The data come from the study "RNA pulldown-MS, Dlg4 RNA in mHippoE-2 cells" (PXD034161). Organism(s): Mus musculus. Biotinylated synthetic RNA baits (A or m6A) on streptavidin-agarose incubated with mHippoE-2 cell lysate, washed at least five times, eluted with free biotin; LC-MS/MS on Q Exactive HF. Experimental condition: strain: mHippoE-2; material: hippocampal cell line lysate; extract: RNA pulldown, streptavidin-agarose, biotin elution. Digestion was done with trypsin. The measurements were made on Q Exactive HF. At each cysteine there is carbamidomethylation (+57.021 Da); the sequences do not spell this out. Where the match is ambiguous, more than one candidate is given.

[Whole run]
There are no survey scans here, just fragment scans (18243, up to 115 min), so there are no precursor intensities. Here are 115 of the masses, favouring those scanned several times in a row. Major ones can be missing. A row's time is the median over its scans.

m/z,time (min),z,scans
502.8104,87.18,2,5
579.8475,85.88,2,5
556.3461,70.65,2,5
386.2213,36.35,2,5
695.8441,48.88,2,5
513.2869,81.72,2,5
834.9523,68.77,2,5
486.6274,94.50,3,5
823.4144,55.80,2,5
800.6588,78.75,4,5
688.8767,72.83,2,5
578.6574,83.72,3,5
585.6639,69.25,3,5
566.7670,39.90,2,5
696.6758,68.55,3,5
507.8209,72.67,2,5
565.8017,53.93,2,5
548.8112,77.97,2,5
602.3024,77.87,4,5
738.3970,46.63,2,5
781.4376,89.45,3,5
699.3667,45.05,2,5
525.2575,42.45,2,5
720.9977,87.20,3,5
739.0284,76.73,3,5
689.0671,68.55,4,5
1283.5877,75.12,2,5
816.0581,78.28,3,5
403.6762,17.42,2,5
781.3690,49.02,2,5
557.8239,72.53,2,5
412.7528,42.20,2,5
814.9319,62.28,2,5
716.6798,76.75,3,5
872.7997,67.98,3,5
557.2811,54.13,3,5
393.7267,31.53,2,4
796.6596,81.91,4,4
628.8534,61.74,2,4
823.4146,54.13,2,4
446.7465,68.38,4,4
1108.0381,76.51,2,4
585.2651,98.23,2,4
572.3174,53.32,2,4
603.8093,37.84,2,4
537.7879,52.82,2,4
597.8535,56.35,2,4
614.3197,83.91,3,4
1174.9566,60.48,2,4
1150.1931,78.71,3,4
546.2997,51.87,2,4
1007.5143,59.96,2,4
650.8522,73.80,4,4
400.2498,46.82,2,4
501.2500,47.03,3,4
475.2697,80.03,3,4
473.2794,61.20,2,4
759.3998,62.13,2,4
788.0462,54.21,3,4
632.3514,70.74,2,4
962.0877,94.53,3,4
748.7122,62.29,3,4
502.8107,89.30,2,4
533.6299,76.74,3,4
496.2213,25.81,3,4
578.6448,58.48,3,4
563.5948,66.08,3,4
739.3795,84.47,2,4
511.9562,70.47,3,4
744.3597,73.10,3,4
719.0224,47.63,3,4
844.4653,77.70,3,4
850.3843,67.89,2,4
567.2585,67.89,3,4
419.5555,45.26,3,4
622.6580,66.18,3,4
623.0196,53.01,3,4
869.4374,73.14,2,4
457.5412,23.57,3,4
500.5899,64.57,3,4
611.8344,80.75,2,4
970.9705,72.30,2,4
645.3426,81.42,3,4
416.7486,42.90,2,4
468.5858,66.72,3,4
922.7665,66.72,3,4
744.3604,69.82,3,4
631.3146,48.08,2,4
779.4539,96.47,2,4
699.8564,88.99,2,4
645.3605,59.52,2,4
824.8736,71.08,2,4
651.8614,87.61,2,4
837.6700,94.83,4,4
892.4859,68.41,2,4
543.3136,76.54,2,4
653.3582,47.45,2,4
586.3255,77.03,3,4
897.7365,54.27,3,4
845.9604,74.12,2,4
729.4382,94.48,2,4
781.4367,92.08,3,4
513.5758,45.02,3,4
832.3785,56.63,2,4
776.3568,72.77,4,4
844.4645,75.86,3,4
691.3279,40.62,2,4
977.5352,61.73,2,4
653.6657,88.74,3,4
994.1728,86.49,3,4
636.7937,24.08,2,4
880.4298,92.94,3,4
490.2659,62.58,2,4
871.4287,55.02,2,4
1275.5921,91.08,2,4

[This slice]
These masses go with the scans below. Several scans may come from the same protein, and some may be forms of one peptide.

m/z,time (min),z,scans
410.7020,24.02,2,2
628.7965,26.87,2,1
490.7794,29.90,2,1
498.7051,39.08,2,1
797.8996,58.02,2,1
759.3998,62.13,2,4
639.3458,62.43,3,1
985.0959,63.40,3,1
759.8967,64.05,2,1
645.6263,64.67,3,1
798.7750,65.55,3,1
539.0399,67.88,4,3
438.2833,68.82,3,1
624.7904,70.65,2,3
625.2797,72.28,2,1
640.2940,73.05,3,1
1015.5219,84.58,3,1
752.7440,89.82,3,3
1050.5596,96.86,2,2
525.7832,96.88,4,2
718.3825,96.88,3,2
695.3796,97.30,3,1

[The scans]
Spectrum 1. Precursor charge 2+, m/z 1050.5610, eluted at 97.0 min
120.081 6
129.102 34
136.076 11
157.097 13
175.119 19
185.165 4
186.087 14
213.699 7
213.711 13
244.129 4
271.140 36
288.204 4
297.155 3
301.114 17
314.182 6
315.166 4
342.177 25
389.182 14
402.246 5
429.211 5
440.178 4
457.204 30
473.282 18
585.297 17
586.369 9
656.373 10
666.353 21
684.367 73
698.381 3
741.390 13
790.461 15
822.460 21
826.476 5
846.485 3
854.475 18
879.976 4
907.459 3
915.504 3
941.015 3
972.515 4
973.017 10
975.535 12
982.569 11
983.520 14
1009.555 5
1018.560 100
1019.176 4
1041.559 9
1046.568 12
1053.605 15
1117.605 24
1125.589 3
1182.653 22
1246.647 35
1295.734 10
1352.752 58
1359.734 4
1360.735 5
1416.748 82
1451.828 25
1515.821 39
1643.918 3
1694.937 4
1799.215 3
Assignments:
* 175.119 = y1
* 288.204 = y2
* 402.246 = y3
* 473.282 = y4
* 586.369 = y5
* 846.485 = y7
* 975.535 = y8
* 1046.568 = y9
* 1117.605 = y10
* 1246.647 = y11
* 1359.734 = y12
* 1416.748 = y13
* 1515.821 = y14
* 1643.918 = y15
* 822.460 = y15^2+
* 879.976 = y16^2+
* 972.515 = y18^2+
* 157.097 = b2
* 271.140 = b3
* 342.177 = b4
* 457.204 = b5
* 585.297 = b6
* 684.367 = b7
* 741.390 = b8
* 854.475 = b9
* 983.520 = b10
* 1125.589 = b12
* 982.569 = y9-CH4SO
* 1053.605 = y10-CH4SO
* 1182.653 = y11-CH4SO
* 1295.734 = y12-CH4SO
* 1352.752 = y13-CH4SO
* 1451.828 = y14-CH4SO
* 790.461 = y15-CH4SO^2+
* 1694.937 = y16-CH4SO
* 440.178 = b5-NH3
* 666.353 = b7-H2O
* 129.102 = a2
* 314.182 = a4
* 429.211 = a5
* 656.373 = a7
* 826.476 = a9
* 1018.560 = precursor-CH4SO^2+
* 1041.559 = precursor-H2O^2+
* 186.087 = internal NA
* 244.129 = internal DK
* 301.114 = internal NAD
* 315.166 = internal ADK
* 1360.735 = y12 13C
Sequence: GVNADKVGIEAAEM(+15.99)LLANLR
Chance of being right: 99%
From: RNA 3'-terminal phosphate cyclase (RtcA, Q9D7H3)

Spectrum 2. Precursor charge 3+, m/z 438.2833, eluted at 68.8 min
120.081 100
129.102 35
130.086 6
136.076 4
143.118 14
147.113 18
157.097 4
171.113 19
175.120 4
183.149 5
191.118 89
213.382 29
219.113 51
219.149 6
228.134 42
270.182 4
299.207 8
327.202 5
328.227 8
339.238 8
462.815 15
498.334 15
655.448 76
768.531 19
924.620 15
Assignments:
* 147.113 = y1
* 655.448 = y6
* 328.227 = y6^2+
* 768.531 = y7
* 924.620 = y9
* 462.815 = y9^2+
* 498.334 = y10^2+
* 219.113 = b2
* 129.102 = y1-H2O
* 130.086 = y1-NH3
* 299.207 = y3-H2O
* 191.118 = a2
* 143.118 = internal VA-CO
* 157.097 = internal GV
* 171.113 = internal VA
* 228.134 = internal VAG
* 270.182 = internal GVL
* 327.202 = internal VAGV
* 339.238 = internal PLK
* 120.081 = immonium F
Sequence: AFVAGVLPLKVAK
Chance of being right: 99%
From: RNA 3'-terminal phosphate cyclase (RtcA, Q9D7H3)

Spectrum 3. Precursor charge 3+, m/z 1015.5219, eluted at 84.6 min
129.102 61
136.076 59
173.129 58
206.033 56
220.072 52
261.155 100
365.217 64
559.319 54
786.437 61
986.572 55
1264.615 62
Assignments:
* 786.437 = y6
* 129.102 = y1-H2O
* 136.076 = immonium Y
Sequence: KLQGDPELPMSFTLAIVESDSTIVYYK
Chance of being right: 40%
Lower-ranked matches: TVPPAVTGVTFLSGGQSEEEASINLNAINK via the M+1 peak (confidence 20%)
From: tRNA-splicing endonuclease subunit Sen15 (Tsen15, Q8R3W5), if the peptide is right

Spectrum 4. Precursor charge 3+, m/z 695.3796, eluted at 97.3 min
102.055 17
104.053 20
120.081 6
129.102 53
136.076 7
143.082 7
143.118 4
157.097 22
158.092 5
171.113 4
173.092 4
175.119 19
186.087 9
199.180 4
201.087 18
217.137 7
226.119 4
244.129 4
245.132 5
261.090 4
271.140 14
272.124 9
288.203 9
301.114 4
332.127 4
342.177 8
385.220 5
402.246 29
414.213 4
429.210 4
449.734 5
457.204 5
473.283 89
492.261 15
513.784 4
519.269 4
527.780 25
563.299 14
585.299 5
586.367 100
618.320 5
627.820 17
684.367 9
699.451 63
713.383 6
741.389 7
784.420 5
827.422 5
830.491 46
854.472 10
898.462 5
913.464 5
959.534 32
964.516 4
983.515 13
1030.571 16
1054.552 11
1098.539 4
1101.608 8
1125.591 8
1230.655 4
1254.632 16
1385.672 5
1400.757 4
Compared with scan 1, the neutral mass is about 15.99 Da lighter. Recurring here: scan 1's b9, b10, b12, y1, y2, y3, y4 and y5. Moved by the same mass: that scan's y7 to 830.491, y8 to 959.534, y9 to 1030.571, y10 to 1101.608, y11 to 1230.655.
Assignments:
* 175.119 = y1
* 288.203 = y2
* 402.246 = y3
* 473.283 = y4
* 586.367 = y5
* 699.451 = y6
* 830.491 = y7
* 959.534 = y8
* 1030.571 = y9
* 1101.608 = y10
* 1230.655 = y11
* 1400.757 = y13
* 964.516 = y18^2+
* 157.097 = b2
* 271.140 = b3
* 342.177 = b4
* 457.204 = b5
* 585.299 = b6
* 684.367 = b7
* 741.389 = b8
* 854.472 = b9
* 983.515 = b10
* 492.261 = b10^2+
* 1054.552 = b11
* 527.780 = b11^2+
* 1125.591 = b12
* 563.299 = b12^2+
* 1254.632 = b13
* 627.820 = b13^2+
* 1385.672 = b14
* 158.092 = y1-NH3
* 385.220 = y3-NH3
* 519.269 = b11-NH3^2+
* 129.102 = a2
* 429.210 = a5
* 143.082 = internal AA
* 143.118 = internal GI-CO
* 171.113 = internal GI
* 173.092 = internal EA-CO
* 186.087 = internal NA
* 201.087 = internal EA
* 217.137 = internal ML-CO
* 244.129 = internal DK
* 245.132 = internal ML
* 261.090 = internal EM
* 272.124 = internal EAA
* 301.114 = internal NAD
* 332.127 = internal AEM
* 102.055 = immonium E
* 104.053 = immonium M
Sequence: GVNADKVGIEAAEMLLANLR
Chance of being right: 99%
From: RNA 3'-terminal phosphate cyclase (RtcA, Q9D7H3)

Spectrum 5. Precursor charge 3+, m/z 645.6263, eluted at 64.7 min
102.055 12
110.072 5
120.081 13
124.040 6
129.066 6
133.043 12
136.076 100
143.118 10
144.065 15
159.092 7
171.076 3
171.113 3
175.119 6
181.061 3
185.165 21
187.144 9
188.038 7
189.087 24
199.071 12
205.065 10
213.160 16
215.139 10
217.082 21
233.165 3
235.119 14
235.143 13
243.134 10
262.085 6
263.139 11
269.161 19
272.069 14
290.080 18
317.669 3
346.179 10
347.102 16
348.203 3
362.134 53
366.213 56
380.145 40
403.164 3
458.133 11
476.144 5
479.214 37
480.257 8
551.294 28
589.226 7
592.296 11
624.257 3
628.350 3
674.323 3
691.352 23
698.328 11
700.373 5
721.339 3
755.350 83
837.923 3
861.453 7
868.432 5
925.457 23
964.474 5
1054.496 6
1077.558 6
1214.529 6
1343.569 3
Assignments:
* 269.161 = y2
* 366.213 = y3
* 480.257 = y4
* 551.294 = y5
* 698.328 = y6
* 755.350 = y7
* 868.432 = y8
* 925.457 = y9
* 1054.496 = y10
* 1214.529 = y11
* 1343.569 = y12
* 217.082 = b2
* 380.145 = b3
* 479.214 = b4
* 592.296 = b5
* 721.339 = b6
* 348.203 = y3-H2O
* 691.352 = y7-CH4SO
* 861.453 = y9-CH4SO
* 199.071 = b2-H2O
* 362.134 = b3-H2O
* 189.087 = a2
* 143.118 = internal GI-CO
* 171.113 = internal GI
* 185.165 = internal VI-CO
* 205.065 = internal GM(+15.99)
* 213.160 = internal VI
* 215.139 = internal IE-CO
* 235.119 = internal PH
* 235.143 = internal YV-CO
* 243.134 = internal IE
* 262.085 = internal EC-CO
* 263.139 = internal YV
* 272.069 = internal EC-H2O
* 290.080 = internal EC
* 347.102 = internal CEG
* 403.164 = internal IEC
* 476.144 = internal ECEG
* 102.055 = immonium E
* 110.072 = immonium H
* 133.043 = immonium C(cam)
* 136.076 = immonium Y
Sequence: DTYVIECEGIGM(+15.99)ANPHL
Chance of being right: 99%
From: RNA 3'-terminal phosphate cyclase (RtcA, Q9D7H3)

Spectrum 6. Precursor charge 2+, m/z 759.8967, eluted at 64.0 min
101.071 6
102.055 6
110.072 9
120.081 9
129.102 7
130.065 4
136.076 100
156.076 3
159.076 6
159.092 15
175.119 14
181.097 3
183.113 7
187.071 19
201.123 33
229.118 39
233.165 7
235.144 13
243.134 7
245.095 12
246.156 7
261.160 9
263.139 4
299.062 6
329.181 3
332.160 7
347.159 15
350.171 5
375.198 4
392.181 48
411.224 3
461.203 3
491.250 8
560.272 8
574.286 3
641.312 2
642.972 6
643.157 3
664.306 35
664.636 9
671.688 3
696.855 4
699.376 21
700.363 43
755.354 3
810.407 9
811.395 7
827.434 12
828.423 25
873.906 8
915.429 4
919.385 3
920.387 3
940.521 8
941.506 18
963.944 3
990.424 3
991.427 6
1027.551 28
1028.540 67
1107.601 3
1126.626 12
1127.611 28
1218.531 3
Assignments:
* 175.119 = y1
* 246.156 = y2
* 375.198 = y3
* 700.363 = y6
* 828.423 = y7
* 941.506 = y8
* 1028.540 = y9
* 1127.611 = y10
* 229.118 = b2
* 392.181 = b3
* 491.250 = b4
* 810.407 = y7-H2O
* 811.395 = y7-NH3
* 560.272 = b5-H2O
* 201.123 = a2
* 235.144 = internal YV-CO
* 263.139 = internal YV
* 329.181 = internal SIQ
* 332.160 = internal YVS-H2O
* 350.171 = internal YVS
* 101.071 = immonium Q
* 102.055 = immonium E
* 136.076 = immonium Y
Sequence: DLYVSIQPVQ(+0.98)EAR
Chance of being right: 90%
Lower-ranked matches: DLYVSIQ(+0.98)PVQEAR (confidence 5%)
From: RNA 3'-terminal phosphate cyclase (RtcA, Q9D7H3)

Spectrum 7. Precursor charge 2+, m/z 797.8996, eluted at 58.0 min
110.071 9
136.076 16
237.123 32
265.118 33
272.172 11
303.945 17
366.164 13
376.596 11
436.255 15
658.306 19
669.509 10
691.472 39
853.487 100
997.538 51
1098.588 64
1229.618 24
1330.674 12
Assignments:
* 272.172 = y2
* 853.487 = y9
* 997.538 = y11
* 1098.588 = y12
* 1229.618 = y13
* 1330.674 = y14
* 265.118 = b2
* 366.164 = b3
* 237.123 = a2
* 136.076 = immonium Y
Sequence: TYTMTGSPGSGGLLPR
Chance of being right: 90%
From: Kinesin-like protein KIF23 (Kif23, E9Q5G3)

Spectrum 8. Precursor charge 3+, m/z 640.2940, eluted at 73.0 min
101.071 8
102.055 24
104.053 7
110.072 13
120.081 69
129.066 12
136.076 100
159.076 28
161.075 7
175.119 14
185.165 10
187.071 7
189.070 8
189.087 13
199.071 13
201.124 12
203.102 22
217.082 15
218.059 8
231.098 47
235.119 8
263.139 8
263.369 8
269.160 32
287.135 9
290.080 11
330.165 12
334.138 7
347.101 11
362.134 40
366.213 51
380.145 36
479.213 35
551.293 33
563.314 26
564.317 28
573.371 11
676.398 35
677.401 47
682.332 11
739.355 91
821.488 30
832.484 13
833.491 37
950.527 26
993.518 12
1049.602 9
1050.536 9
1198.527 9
Relative to scan 5, this peptide measures about 16.00 Da lighter. Shared peaks include scan 5's b2, b3, b4, y2, y3 and y5. Moved by the same mass: that scan's y6 to 682.332, y7 to 739.355, y11 to 1198.527.
Assignments:
* 269.160 = y2
* 366.213 = y3
* 551.293 = y5
* 682.332 = y6
* 739.355 = y7
* 1198.527 = y11
* 217.082 = b2
* 380.145 = b3
* 479.213 = b4
* 199.071 = b2-H2O
* 362.134 = b3-H2O
* 189.087 = a2
* 159.076 = internal EG-CO
* 161.075 = internal GM-CO
* 187.071 = internal EG
* 189.070 = internal GM
* 235.119 = internal PH
* 263.139 = internal YV
* 290.080 = internal EC
* 347.101 = internal CEG
* 102.055 = immonium E
* 104.053 = immonium M
* 110.072 = immonium H
* 136.076 = immonium Y
Sequence: DTYVIECEGIGMANPHL
Chance of being right: 99%
From: RNA 3'-terminal phosphate cyclase (RtcA, Q9D7H3)

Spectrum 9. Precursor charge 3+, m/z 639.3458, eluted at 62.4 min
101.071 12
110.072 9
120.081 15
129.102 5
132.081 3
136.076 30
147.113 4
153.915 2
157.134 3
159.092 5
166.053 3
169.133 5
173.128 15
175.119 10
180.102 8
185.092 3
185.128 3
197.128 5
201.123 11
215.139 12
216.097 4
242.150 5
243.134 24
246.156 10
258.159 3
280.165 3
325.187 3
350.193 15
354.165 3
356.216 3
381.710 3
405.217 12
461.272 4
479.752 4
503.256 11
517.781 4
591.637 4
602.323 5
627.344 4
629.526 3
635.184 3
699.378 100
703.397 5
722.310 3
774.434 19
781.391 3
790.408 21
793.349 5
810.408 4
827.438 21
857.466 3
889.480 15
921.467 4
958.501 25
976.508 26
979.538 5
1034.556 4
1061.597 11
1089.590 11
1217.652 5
Assignments:
* 175.119 = y1
* 246.156 = y2
* 503.256 = y4
* 602.323 = y5
* 699.378 = y6
* 350.193 = y6^2+
* 827.438 = y7
* 243.134 = b2
* 627.344 = b5
* 790.408 = b6
* 889.480 = b7
* 976.508 = b8
* 1089.590 = b9
* 1217.652 = b10
* 810.408 = y7-NH3
* 405.217 = y7-H2O^2+
* 958.501 = b8-H2O
* 479.752 = b8-H2O^2+
* 215.139 = a2
* 1061.597 = a9
* 169.133 = internal PV-CO
* 173.128 = internal SI-CO
* 197.128 = internal PV
* 201.123 = internal SI
* 242.150 = internal IQ
* 325.187 = internal QPV
* 101.071 = immonium Q
* 136.076 = immonium Y
Sequence: EIRDLYVSIQPVQEAR
Chance of being right: 99%
From: RNA 3'-terminal phosphate cyclase (RtcA, Q9D7H3)

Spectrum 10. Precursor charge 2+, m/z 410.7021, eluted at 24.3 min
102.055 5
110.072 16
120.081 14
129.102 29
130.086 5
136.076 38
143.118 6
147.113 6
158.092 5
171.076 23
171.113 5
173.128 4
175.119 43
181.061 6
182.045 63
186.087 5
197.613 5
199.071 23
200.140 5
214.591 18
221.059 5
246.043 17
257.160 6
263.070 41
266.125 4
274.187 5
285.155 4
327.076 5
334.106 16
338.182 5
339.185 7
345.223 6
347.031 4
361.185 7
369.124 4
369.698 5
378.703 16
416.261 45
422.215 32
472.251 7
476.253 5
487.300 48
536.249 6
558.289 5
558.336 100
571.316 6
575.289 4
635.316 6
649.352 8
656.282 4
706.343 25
Assignments:
* 175.119 = y1
* 274.187 = y2
* 345.223 = y3
* 416.261 = y4
* 487.300 = y5
* 558.336 = y6
* 263.070 = b2
* 334.106 = b3
* 158.092 = y1-NH3
* 257.160 = y2-NH3
* 199.071 = b2-CH4SO
* 378.703 = precursor-CH4SO^2+
* 143.118 = internal AV-CO
* 171.113 = internal AV
* 285.155 = internal AAAA
Sequence: DM(+15.99)AAAAVR
Chance of being right: 99%
From: RNA 3'-terminal phosphate cyclase (RtcA, Q9D7H3)

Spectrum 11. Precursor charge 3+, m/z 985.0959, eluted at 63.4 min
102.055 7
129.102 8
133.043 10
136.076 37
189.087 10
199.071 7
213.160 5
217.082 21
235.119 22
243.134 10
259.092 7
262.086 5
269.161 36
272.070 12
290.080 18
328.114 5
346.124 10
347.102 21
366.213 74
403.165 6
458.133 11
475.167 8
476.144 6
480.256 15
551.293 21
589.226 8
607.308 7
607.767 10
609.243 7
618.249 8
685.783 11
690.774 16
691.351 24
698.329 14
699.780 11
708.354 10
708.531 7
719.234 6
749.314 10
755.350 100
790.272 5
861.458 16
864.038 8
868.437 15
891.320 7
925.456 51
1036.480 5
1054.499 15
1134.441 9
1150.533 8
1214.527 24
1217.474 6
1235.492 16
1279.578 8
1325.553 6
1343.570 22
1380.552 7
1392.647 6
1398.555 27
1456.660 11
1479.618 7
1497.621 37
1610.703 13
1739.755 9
Compared with scan 5, this peptide measures about 1018.41 Da heavier. Shared peaks include scan 5's y5, y6, y7, y8, y9, y10, y11 and y12. Shifted by that mass: scan 5's b2 to 1235.492 (b11 here), b3 to 1398.555 (b12 here), b4 to 1497.621 (b13 here), b5 to 1610.703 (b14 here), b6 to 1739.755 (b15 here).
Assignments:
* 269.161 = y2
* 366.213 = y3
* 480.256 = y4
* 551.293 = y5
* 698.329 = y6
* 755.350 = y7
* 868.437 = y8
* 925.456 = y9
* 1054.499 = y10
* 1214.527 = y11
* 607.767 = y11^2+
* 1343.570 = y12
* 1456.660 = y13
* 217.082 = b2
* 346.124 = b3
* 475.167 = b4
* 719.234 = b6
* 790.272 = b7
* 891.320 = b8
* 1134.441 = b10
* 1235.492 = b11
* 618.249 = b11^2+
* 1398.555 = b12
* 699.780 = b12^2+
* 1497.621 = b13
* 749.314 = b13^2+
* 1610.703 = b14
* 1739.755 = b15
* 691.351 = y7-CH4SO
* 861.458 = y9-CH4SO
* 1036.480 = y10-H2O
* 1150.533 = y11-CH4SO
* 1279.578 = y12-CH4SO
* 1325.553 = y12-H2O
* 199.071 = b2-H2O
* 328.114 = b3-H2O
* 1217.474 = b11-H2O
* 609.243 = b11-H2O^2+
* 1380.552 = b12-H2O
* 690.774 = b12-H2O^2+
* 1479.618 = b13-H2O
* 189.087 = a2
* 213.160 = internal VI
* 235.119 = internal PH
* 243.134 = internal IE
* 259.092 = internal EE
* 262.086 = internal EC-CO
* 272.070 = internal EC-H2O
* 290.080 = internal EC
* 347.102 = internal CEG
* 403.165 = internal IEC
* 476.144 = internal ECEG
* 102.055 = immonium E
* 133.043 = immonium C(cam)
* 136.076 = immonium Y
Sequence: SEEEEDATKDTYVIECEGIGM(+15.99)ANPHL
Chance of being right: 99%
From: RNA 3'-terminal phosphate cyclase (RtcA, Q9D7H3)

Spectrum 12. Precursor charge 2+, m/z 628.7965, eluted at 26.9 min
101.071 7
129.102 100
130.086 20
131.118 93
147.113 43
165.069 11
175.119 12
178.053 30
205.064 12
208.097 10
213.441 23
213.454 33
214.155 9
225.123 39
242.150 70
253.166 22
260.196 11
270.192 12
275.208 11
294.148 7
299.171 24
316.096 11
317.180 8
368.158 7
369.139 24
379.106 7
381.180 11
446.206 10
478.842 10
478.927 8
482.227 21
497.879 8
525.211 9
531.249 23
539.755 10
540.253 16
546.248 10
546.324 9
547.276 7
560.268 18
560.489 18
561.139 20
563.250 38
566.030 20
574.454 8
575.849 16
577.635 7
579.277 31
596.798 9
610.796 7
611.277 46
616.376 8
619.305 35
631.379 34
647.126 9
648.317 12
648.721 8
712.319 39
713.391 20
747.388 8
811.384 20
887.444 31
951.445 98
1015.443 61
Assignments:
* 147.113 = y1
* 294.148 = y2
* 381.180 = y3
* 482.227 = y4
* 712.319 = y6
* 811.384 = y7
* 1015.443 = y9
* 242.150 = b2
* 299.171 = b3
* 446.206 = b4
* 129.102 = y1-H2O
* 130.086 = y1-NH3
* 317.180 = y3-CH4SO
* 648.317 = y6-CH4SO
* 747.388 = y7-CH4SO
* 951.445 = y9-CH4SO
* 563.250 = y10-H2O^2+
* 225.123 = b2-NH3
* 214.155 = a2
* 596.798 = precursor-CH4SO^2+
* 101.071 = immonium Q
Sequence: LQGM(+15.99)VTETSM(+15.99)K
Chance of being right: 99%
From: Kinesin-like protein KIF23 (Kif23, E9Q5G3)

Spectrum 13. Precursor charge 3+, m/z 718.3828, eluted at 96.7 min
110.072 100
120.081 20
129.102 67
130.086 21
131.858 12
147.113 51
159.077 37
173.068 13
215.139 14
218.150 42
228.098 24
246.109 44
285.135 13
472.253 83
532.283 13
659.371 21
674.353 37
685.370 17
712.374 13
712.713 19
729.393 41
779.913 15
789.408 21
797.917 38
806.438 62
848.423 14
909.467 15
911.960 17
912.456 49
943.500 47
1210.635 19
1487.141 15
Assignments:
* 147.113 = y1
* 218.150 = y2
* 659.371 = y6
* 806.438 = y7
* 943.500 = y8
* 472.253 = y8^2+
* 729.393 = y13^2+
* 797.917 = y14^2+
* 159.077 = b2
* 246.109 = b3
* 1210.635 = b12
* 674.353 = b13^2+
* 911.960 = b17^2+
* 129.102 = y1-H2O
* 130.086 = y1-NH3
* 789.408 = y7-NH3
* 228.098 = b3-H2O
* 712.374 = precursor-H2O^3+
* 712.713 = precursor-NH3^3+
* 215.139 = internal TL
* 285.135 = internal HF
* 110.072 = immonium H
* 120.081 = immonium F
Sequence: TGSVTLHTQTAIHFAEQLAK
Chance of being right: 99%
From: RNA 3'-terminal phosphate cyclase (RtcA, Q9D7H3)

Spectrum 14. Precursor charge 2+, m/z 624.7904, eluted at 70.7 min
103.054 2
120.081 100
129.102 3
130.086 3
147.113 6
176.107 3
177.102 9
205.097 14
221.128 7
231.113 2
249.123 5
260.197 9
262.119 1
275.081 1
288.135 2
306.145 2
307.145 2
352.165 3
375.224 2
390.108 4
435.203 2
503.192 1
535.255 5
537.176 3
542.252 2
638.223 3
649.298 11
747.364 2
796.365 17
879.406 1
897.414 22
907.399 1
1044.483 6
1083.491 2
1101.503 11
Assignments:
* 147.113 = y1
* 260.197 = y2
* 375.224 = y3
* 535.255 = y4
* 649.298 = y5
* 796.365 = y6
* 897.414 = y7
* 1044.483 = y8
* 1101.503 = y9
* 205.097 = b2
* 352.165 = b3
* 129.102 = y1-H2O
* 130.086 = y1-NH3
* 879.406 = y7-H2O
* 1083.491 = y9-H2O
* 542.252 = y9-H2O^2+
* 435.203 = b4-H2O
* 177.102 = a2
* 221.128 = internal FT-CO
* 231.113 = internal FT-H2O
* 249.123 = internal FT
* 262.119 = internal FN
* 275.081 = internal NC
* 288.135 = internal GFT-H2O
* 306.145 = internal GFT
* 390.108 = internal NCD
* 503.192 = internal NCDI
* 537.176 = internal FNCD
* 120.081 = immonium F
Sequence: FGFTFNCDIK
Chance of being right: 99%
From: RNA 3'-terminal phosphate cyclase (RtcA, Q9D7H3)

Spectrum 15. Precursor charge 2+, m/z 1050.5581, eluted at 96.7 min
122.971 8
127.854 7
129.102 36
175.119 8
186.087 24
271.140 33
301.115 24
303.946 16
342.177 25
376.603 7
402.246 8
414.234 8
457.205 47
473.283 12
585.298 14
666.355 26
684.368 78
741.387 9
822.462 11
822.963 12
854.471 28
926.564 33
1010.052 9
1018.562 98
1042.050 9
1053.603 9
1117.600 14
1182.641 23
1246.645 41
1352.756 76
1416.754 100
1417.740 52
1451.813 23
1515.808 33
The same precursor as scan 1 and at about the same time. Shared peaks include scan 1's y1, y3, y4, y10, y11, y13, y14 and y15^2+.
Assignments:
* 175.119 = y1
* 402.246 = y3
* 473.283 = y4
* 1117.600 = y10
* 1246.645 = y11
* 1416.754 = y13
* 1515.808 = y14
* 822.462 = y15^2+
* 271.140 = b3
* 342.177 = b4
* 457.205 = b5
* 585.298 = b6
* 684.368 = b7
* 741.387 = b8
* 854.471 = b9
* 1053.603 = y10-CH4SO
* 1182.641 = y11-CH4SO
* 1352.756 = y13-CH4SO
* 1451.813 = y14-CH4SO
* 666.355 = b7-H2O
* 129.102 = a2
* 1018.562 = precursor-CH4SO^2+
* 1042.050 = precursor-NH3^2+
* 186.087 = internal NA
* 301.115 = internal NAD
* 414.234 = internal ADKV
* 822.963 = y15^2+ 13C
Sequence: GVNADKVGIEAAEM(+15.99)LLANLR
Chance of being right: 99%
From: RNA 3'-terminal phosphate cyclase (RtcA, Q9D7H3)

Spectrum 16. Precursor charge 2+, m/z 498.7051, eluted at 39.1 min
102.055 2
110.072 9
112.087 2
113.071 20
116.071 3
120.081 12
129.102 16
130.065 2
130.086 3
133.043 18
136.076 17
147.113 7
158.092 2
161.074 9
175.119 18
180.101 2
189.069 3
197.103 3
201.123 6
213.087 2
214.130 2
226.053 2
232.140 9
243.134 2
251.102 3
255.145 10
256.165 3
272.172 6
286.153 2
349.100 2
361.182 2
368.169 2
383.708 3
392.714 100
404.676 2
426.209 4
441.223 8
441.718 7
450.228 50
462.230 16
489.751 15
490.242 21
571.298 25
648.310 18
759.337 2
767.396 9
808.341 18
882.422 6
Assignments:
* 175.119 = y1
* 232.140 = y2
* 361.182 = y3
* 462.230 = y4
* 648.310 = y5
* 808.341 = y6
* 404.676 = y6^2+
* 189.069 = b2
* 349.100 = b3
* 158.092 = y1-NH3
* 214.130 = y2-H2O
* 161.074 = a2
* 102.055 = immonium E
* 112.087 = immonium R-NH3
* 133.043 = immonium C(cam)
Sequence: GMCWTEGR
Chance of being right: 99%
From: Kinesin-like protein KIF23 (Kif23, E9Q5G3)

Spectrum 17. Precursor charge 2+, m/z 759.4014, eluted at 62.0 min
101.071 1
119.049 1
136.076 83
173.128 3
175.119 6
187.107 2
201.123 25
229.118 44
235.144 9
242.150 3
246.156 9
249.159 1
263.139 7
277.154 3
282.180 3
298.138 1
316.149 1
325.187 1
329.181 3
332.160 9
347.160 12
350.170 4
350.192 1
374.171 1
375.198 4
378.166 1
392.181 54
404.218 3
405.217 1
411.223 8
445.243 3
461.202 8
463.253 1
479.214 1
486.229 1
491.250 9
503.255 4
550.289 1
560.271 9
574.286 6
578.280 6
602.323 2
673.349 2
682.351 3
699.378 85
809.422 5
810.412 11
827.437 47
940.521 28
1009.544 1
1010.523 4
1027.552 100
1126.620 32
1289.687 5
Relative to scan 6, the neutral mass is about 0.99 Da lighter. Recurring here: that scan's b2, b3, b4, y1, y2 and y3. Shifted by that mass: that scan's y6 to 699.378, y7 to 827.437, y8 to 940.521, y9 to 1027.552, y10 to 1126.620.
Assignments:
* 175.119 = y1
* 246.156 = y2
* 375.198 = y3
* 503.255 = y4
* 602.323 = y5
* 699.378 = y6
* 350.192 = y6^2+
* 827.437 = y7
* 940.521 = y8
* 1027.552 = y9
* 1126.620 = y10
* 1289.687 = y11
* 229.118 = b2
* 392.181 = b3
* 491.250 = b4
* 578.280 = b5
* 486.229 = y4-NH3
* 682.351 = y6-NH3
* 809.422 = y7-H2O
* 810.412 = y7-NH3
* 405.217 = y7-H2O^2+
* 1009.544 = y9-H2O
* 1010.523 = y9-NH3
* 374.171 = b3-H2O
* 560.271 = b5-H2O
* 673.349 = b6-H2O
* 201.123 = a2
* 463.253 = a4
* 550.289 = a5
* 187.107 = internal VS
* 235.144 = internal YV-CO
* 242.150 = internal IQ
* 249.159 = internal LY-CO
* 263.139 = internal YV
* 277.154 = internal LY
* 325.187 = internal QPV
* 329.181 = internal SIQ
* 332.160 = internal YVS-H2O
* 350.170 = internal YVS
* 101.071 = immonium Q
* 136.076 = immonium Y
Sequence: DLYVSIQPVQEAR
Chance of being right: 99%
From: RNA 3'-terminal phosphate cyclase (RtcA, Q9D7H3)

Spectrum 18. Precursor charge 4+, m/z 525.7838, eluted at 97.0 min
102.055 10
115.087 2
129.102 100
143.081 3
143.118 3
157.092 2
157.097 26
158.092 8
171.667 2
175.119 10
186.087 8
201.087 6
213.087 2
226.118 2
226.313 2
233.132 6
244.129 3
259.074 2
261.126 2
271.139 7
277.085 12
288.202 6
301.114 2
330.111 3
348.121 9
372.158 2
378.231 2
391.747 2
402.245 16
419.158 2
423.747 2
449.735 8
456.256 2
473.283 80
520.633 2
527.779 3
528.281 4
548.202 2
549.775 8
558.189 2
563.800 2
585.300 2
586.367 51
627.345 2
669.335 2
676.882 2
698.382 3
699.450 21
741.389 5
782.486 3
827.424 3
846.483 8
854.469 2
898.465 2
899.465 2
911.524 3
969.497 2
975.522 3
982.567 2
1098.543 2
The same neutral mass as scan 1, in a different charge state and at about the same time. Recurring here: that scan's b9, y1, y2, y3, y4, y5, y7 and y8.
Assignments:
* 175.119 = y1
* 288.202 = y2
* 402.245 = y3
* 473.283 = y4
* 586.367 = y5
* 699.450 = y6
* 846.483 = y7
* 423.747 = y7^2+
* 975.522 = y8
* 157.097 = b2
* 271.139 = b3
* 585.300 = b6
* 741.389 = b8
* 854.469 = b9
* 527.779 = b11^2+
* 158.092 = y1-NH3
* 456.256 = y4-NH3
* 782.486 = y7-CH4SO
* 391.747 = y7-CH4SO^2+
* 911.524 = y8-CH4SO
* 982.567 = y9-CH4SO
* 129.102 = a2
* 115.087 = internal AA-CO
* 143.081 = internal AA
* 186.087 = internal NA
* 201.087 = internal EA
* 233.132 = internal M(+15.99)L-CO
* 244.129 = internal DK
* 259.074 = internal EM(+15.99)-H2O
* 261.126 = internal M(+15.99)L
* 277.085 = internal EM(+15.99)
* 301.114 = internal NAD
* 330.111 = internal AEM(+15.99)-H2O
* 348.121 = internal AEM(+15.99)
* 419.158 = internal AAEM(+15.99)
* 102.055 = immonium E
Sequence: GVNADKVGIEAAEM(+15.99)LLANLR
Chance of being right: 99%
From: RNA 3'-terminal phosphate cyclase (RtcA, Q9D7H3)

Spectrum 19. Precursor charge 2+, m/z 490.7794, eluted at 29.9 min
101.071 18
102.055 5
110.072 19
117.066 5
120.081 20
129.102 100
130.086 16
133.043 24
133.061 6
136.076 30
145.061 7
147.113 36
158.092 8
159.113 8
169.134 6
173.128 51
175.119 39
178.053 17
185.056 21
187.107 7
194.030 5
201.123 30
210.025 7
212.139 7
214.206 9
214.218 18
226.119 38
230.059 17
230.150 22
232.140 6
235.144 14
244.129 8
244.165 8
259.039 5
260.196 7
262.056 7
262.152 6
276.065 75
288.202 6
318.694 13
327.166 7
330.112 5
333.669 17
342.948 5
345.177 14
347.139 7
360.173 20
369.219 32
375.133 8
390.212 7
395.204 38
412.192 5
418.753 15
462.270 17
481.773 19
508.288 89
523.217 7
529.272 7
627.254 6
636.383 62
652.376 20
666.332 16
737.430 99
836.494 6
Assignments:
* 175.119 = y1
* 232.140 = y2
* 395.204 = y3
* 508.288 = y4
* 636.383 = y5
* 318.694 = y5^2+
* 737.430 = y6
* 369.219 = y6^2+
* 836.494 = y7
* 418.753 = y7^2+
* 462.270 = y8^2+
* 145.061 = b2
* 244.129 = b3
* 345.177 = b4
* 158.092 = y1-NH3
* 226.119 = b3-H2O
* 327.166 = b4-H2O
* 117.066 = a2
* 481.773 = precursor-H2O^2+
* 159.113 = internal SV-CO
* 173.128 = internal VT-CO
* 187.107 = internal SV
* 201.123 = internal VT
* 212.139 = internal TK-H2O
* 230.150 = internal TK
* 136.076 = immonium Y
Sequence: GSVTKIYGR
Chance of being right: 99%
From: RNA 3'-terminal phosphate cyclase (RtcA, Q9D7H3)

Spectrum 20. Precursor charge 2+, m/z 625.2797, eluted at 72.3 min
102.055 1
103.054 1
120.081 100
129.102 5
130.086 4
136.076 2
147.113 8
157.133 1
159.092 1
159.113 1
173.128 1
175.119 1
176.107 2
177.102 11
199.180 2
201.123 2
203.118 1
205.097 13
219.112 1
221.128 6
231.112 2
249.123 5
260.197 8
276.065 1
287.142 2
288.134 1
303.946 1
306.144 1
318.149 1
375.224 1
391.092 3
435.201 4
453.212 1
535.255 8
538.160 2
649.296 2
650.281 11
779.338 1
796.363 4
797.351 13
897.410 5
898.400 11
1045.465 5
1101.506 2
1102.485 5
Against scan 14, this peptide measures about 0.98 Da heavier. Recurring here: that scan's b2, y1, y2, y3 and y4. Shifted by that mass: scan 14's y5 to 650.281, y6 to 797.351, y7 to 898.400, y8 to 1045.465, y9 to 1102.485.
Assignments:
* 147.113 = y1
* 260.197 = y2
* 375.224 = y3
* 535.255 = y4
* 650.281 = y5
* 797.351 = y6
* 898.400 = y7
* 1045.465 = y8
* 1102.485 = y9
* 205.097 = b2
* 453.212 = b4
* 129.102 = y1-H2O
* 130.086 = y1-NH3
* 779.338 = y6-H2O
* 435.201 = b4-H2O
* 177.102 = a2
* 221.128 = internal FT-CO
* 231.112 = internal FT-H2O
* 249.123 = internal FT
* 276.065 = internal N(+0.98)C
* 288.134 = internal GFT-H2O
* 306.144 = internal GFT
* 391.092 = internal N(+0.98)CD
* 538.160 = internal FN(+0.98)CD
* 120.081 = immonium F
Sequence: FGFTFN(+0.98)CDIK
Chance of being right: 98%
From: RNA 3'-terminal phosphate cyclase (RtcA, Q9D7H3)

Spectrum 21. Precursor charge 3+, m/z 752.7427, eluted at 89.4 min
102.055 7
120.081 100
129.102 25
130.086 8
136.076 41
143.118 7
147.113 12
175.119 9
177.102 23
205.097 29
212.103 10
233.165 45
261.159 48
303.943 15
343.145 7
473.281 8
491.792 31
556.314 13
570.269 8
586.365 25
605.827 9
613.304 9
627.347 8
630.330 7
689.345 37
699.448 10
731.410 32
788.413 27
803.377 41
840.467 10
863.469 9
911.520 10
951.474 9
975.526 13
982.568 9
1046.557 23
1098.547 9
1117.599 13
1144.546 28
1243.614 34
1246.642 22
Compared with scan 1, this peptide measures about 156.10 Da heavier. Recurring here: scan 1's y1, y4, y5, y8, y9, y10 and y11. Moved by the same mass: scan 1's b5 to 613.304 (b6 here), b7 to 840.467 (b8 here).
Assignments:
* 175.119 = y1
* 473.281 = y4
* 586.365 = y5
* 699.448 = y6
* 975.526 = y8
* 1046.557 = y9
* 1117.599 = y10
* 1246.642 = y11
* 613.304 = b6
* 840.467 = b8
* 605.827 = b12^2+
* 982.568 = y9-CH4SO
* 731.410 = precursor-CH4SO^3+
* 102.055 = immonium E
Sequence: RGVNADKVGIEAAEM(+15.99)LLANLR
Chance of being right: 99%
From: RNA 3'-terminal phosphate cyclase (RtcA, Q9D7H3)

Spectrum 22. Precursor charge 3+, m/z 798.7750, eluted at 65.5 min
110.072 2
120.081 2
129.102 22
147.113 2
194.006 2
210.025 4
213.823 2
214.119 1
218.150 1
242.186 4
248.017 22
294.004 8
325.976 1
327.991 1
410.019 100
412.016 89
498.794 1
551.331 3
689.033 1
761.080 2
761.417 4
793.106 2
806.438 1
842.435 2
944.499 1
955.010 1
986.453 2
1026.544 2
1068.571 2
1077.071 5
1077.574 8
Against scan 13, the neutral mass is about 241.18 Da heavier. The peaks in common include scan 13's y1, y2 and y7.
Assignments:
* 147.113 = y1
* 218.150 = y2
* 806.438 = y7
* 1026.544 = y19^2+
* 1077.071 = y20^2+
* 761.080 = y21^3+
* 242.186 = b2
* 129.102 = y1-H2O
* 793.106 = precursor-NH3^3+
* 110.072 = immonium H
* 120.081 = immonium F
* 761.417 = y21^3+ 13C
* 1077.574 = y20^2+ 13C
Sequence: IKTGSVTLHTQTAIHFAEQLAK
Chance of being right: 60%
From: RNA 3'-terminal phosphate cyclase (RtcA, Q9D7H3), if the peptide is right

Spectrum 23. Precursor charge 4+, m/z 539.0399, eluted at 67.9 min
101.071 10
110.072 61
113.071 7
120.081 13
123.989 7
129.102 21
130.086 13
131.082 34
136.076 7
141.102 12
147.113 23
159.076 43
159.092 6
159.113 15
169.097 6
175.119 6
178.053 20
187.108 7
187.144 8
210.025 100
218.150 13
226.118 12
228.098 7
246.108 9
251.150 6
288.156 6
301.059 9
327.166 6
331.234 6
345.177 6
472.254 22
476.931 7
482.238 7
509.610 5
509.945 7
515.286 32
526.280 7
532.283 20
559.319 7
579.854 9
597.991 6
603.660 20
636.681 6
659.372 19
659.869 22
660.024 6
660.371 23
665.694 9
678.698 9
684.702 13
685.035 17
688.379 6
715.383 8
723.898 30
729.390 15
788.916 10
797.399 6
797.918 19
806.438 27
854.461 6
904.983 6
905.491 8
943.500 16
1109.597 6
The same neutral mass as scan 13, in a different charge state, but 29 min earlier. Recurring here: scan 13's y1, y2, y6, y7, y8, y8^2+, y13^2+ and y14^2+.
Assignments:
* 147.113 = y1
* 218.150 = y2
* 331.234 = y3
* 659.372 = y6
* 806.438 = y7
* 943.500 = y8
* 472.254 = y8^2+
* 729.390 = y13^2+
* 797.918 = y14^2+
* 532.283 = y14^3+
* 854.461 = y15^2+
* 904.983 = y16^2+
* 603.660 = y16^3+
* 636.681 = y17^3+
* 665.694 = y18^3+
* 684.702 = y19^3+
* 159.076 = b2
* 246.108 = b3
* 345.177 = b4
* 129.102 = y1-H2O
* 130.086 = y1-NH3
* 788.916 = y14-H2O^2+
* 228.098 = b3-H2O
* 327.166 = b4-H2O
* 131.082 = a2
* 159.113 = internal SV-CO
* 169.097 = internal SV-H2O
* 187.108 = internal SV
* 251.150 = internal LH
* 288.156 = internal SVT
* 101.071 = immonium Q
* 110.072 = immonium H
* 120.081 = immonium F
* 685.035 = y19^3+ 13C
* 905.491 = y16^2+ 13C
Sequence: TGSVTLHTQTAIHFAEQLAK
Chance of being right: 99%
From: RNA 3'-terminal phosphate cyclase (RtcA, Q9D7H3)

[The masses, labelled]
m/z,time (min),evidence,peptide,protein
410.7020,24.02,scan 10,DM(+15.99)AAAAVR,RtcA
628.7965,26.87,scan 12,LQGM(+15.99)VTETSM(+15.99)K,Kif23
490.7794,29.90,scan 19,GSVTKIYGR,RtcA
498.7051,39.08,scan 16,GMCWTEGR,Kif23
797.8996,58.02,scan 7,TYTMTGSPGSGGLLPR,Kif23
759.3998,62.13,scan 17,DLYVSIQPVQEAR,RtcA
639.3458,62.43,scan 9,EIRDLYVSIQPVQEAR,RtcA
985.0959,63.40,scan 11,SEEEEDATKDTYVIECEGIGM(+15.99)ANPHL,RtcA
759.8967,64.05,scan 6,DLYVSIQPVQ(+0.98)EAR (site uncertain),RtcA
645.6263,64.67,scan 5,DTYVIECEGIGM(+15.99)ANPHL,RtcA
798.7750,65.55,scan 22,IKTGSVTLHTQTAIHFAEQLAK (uncertain),"RtcA, if the peptide is right"
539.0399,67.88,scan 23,TGSVTLHTQTAIHFAEQLAK,RtcA
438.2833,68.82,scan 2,AFVAGVLPLKVAK,RtcA
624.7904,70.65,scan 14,FGFTFNCDIK,RtcA
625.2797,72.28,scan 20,FGFTFN(+0.98)CDIK,RtcA
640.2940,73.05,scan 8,DTYVIECEGIGMANPHL,RtcA
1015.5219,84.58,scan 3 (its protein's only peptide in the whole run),KLQGDPELPMSFTLAIVESDSTIVYYK (only a guess),"Tsen15, if the peptide is right (rests on one peptide)"
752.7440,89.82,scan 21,RGVNADKVGIEAAEM(+15.99)LLANLR,RtcA
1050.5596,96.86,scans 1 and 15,GVNADKVGIEAAEM(+15.99)LLANLR,RtcA
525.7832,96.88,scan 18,GVNADKVGIEAAEM(+15.99)LLANLR,RtcA
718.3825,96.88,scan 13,TGSVTLHTQTAIHFAEQLAK,RtcA
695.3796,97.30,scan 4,GVNADKVGIEAAEMLLANLR,RtcA

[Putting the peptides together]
- Scans 1, 2, 4, 5, 6, 8, 9, 10, 11, 13, 14, 15, 17, 18, 19, 20, 21 and 23: 11 peptides of RNA 3'-terminal phosphate cyclase (RtcA, Q9D7H3). These scans cover residues 147-156, 187-216, 221-236, 266-286, 314-333 and 341-366 of its 366 residues. Scan 22 may belong here too.
- Scans 7, 12 and 16: 3 peptides of Kinesin-like protein KIF23 (Kif23, E9Q5G3). These scans cover residues 119-134, 615-625 and 768-775 of its 953 residues.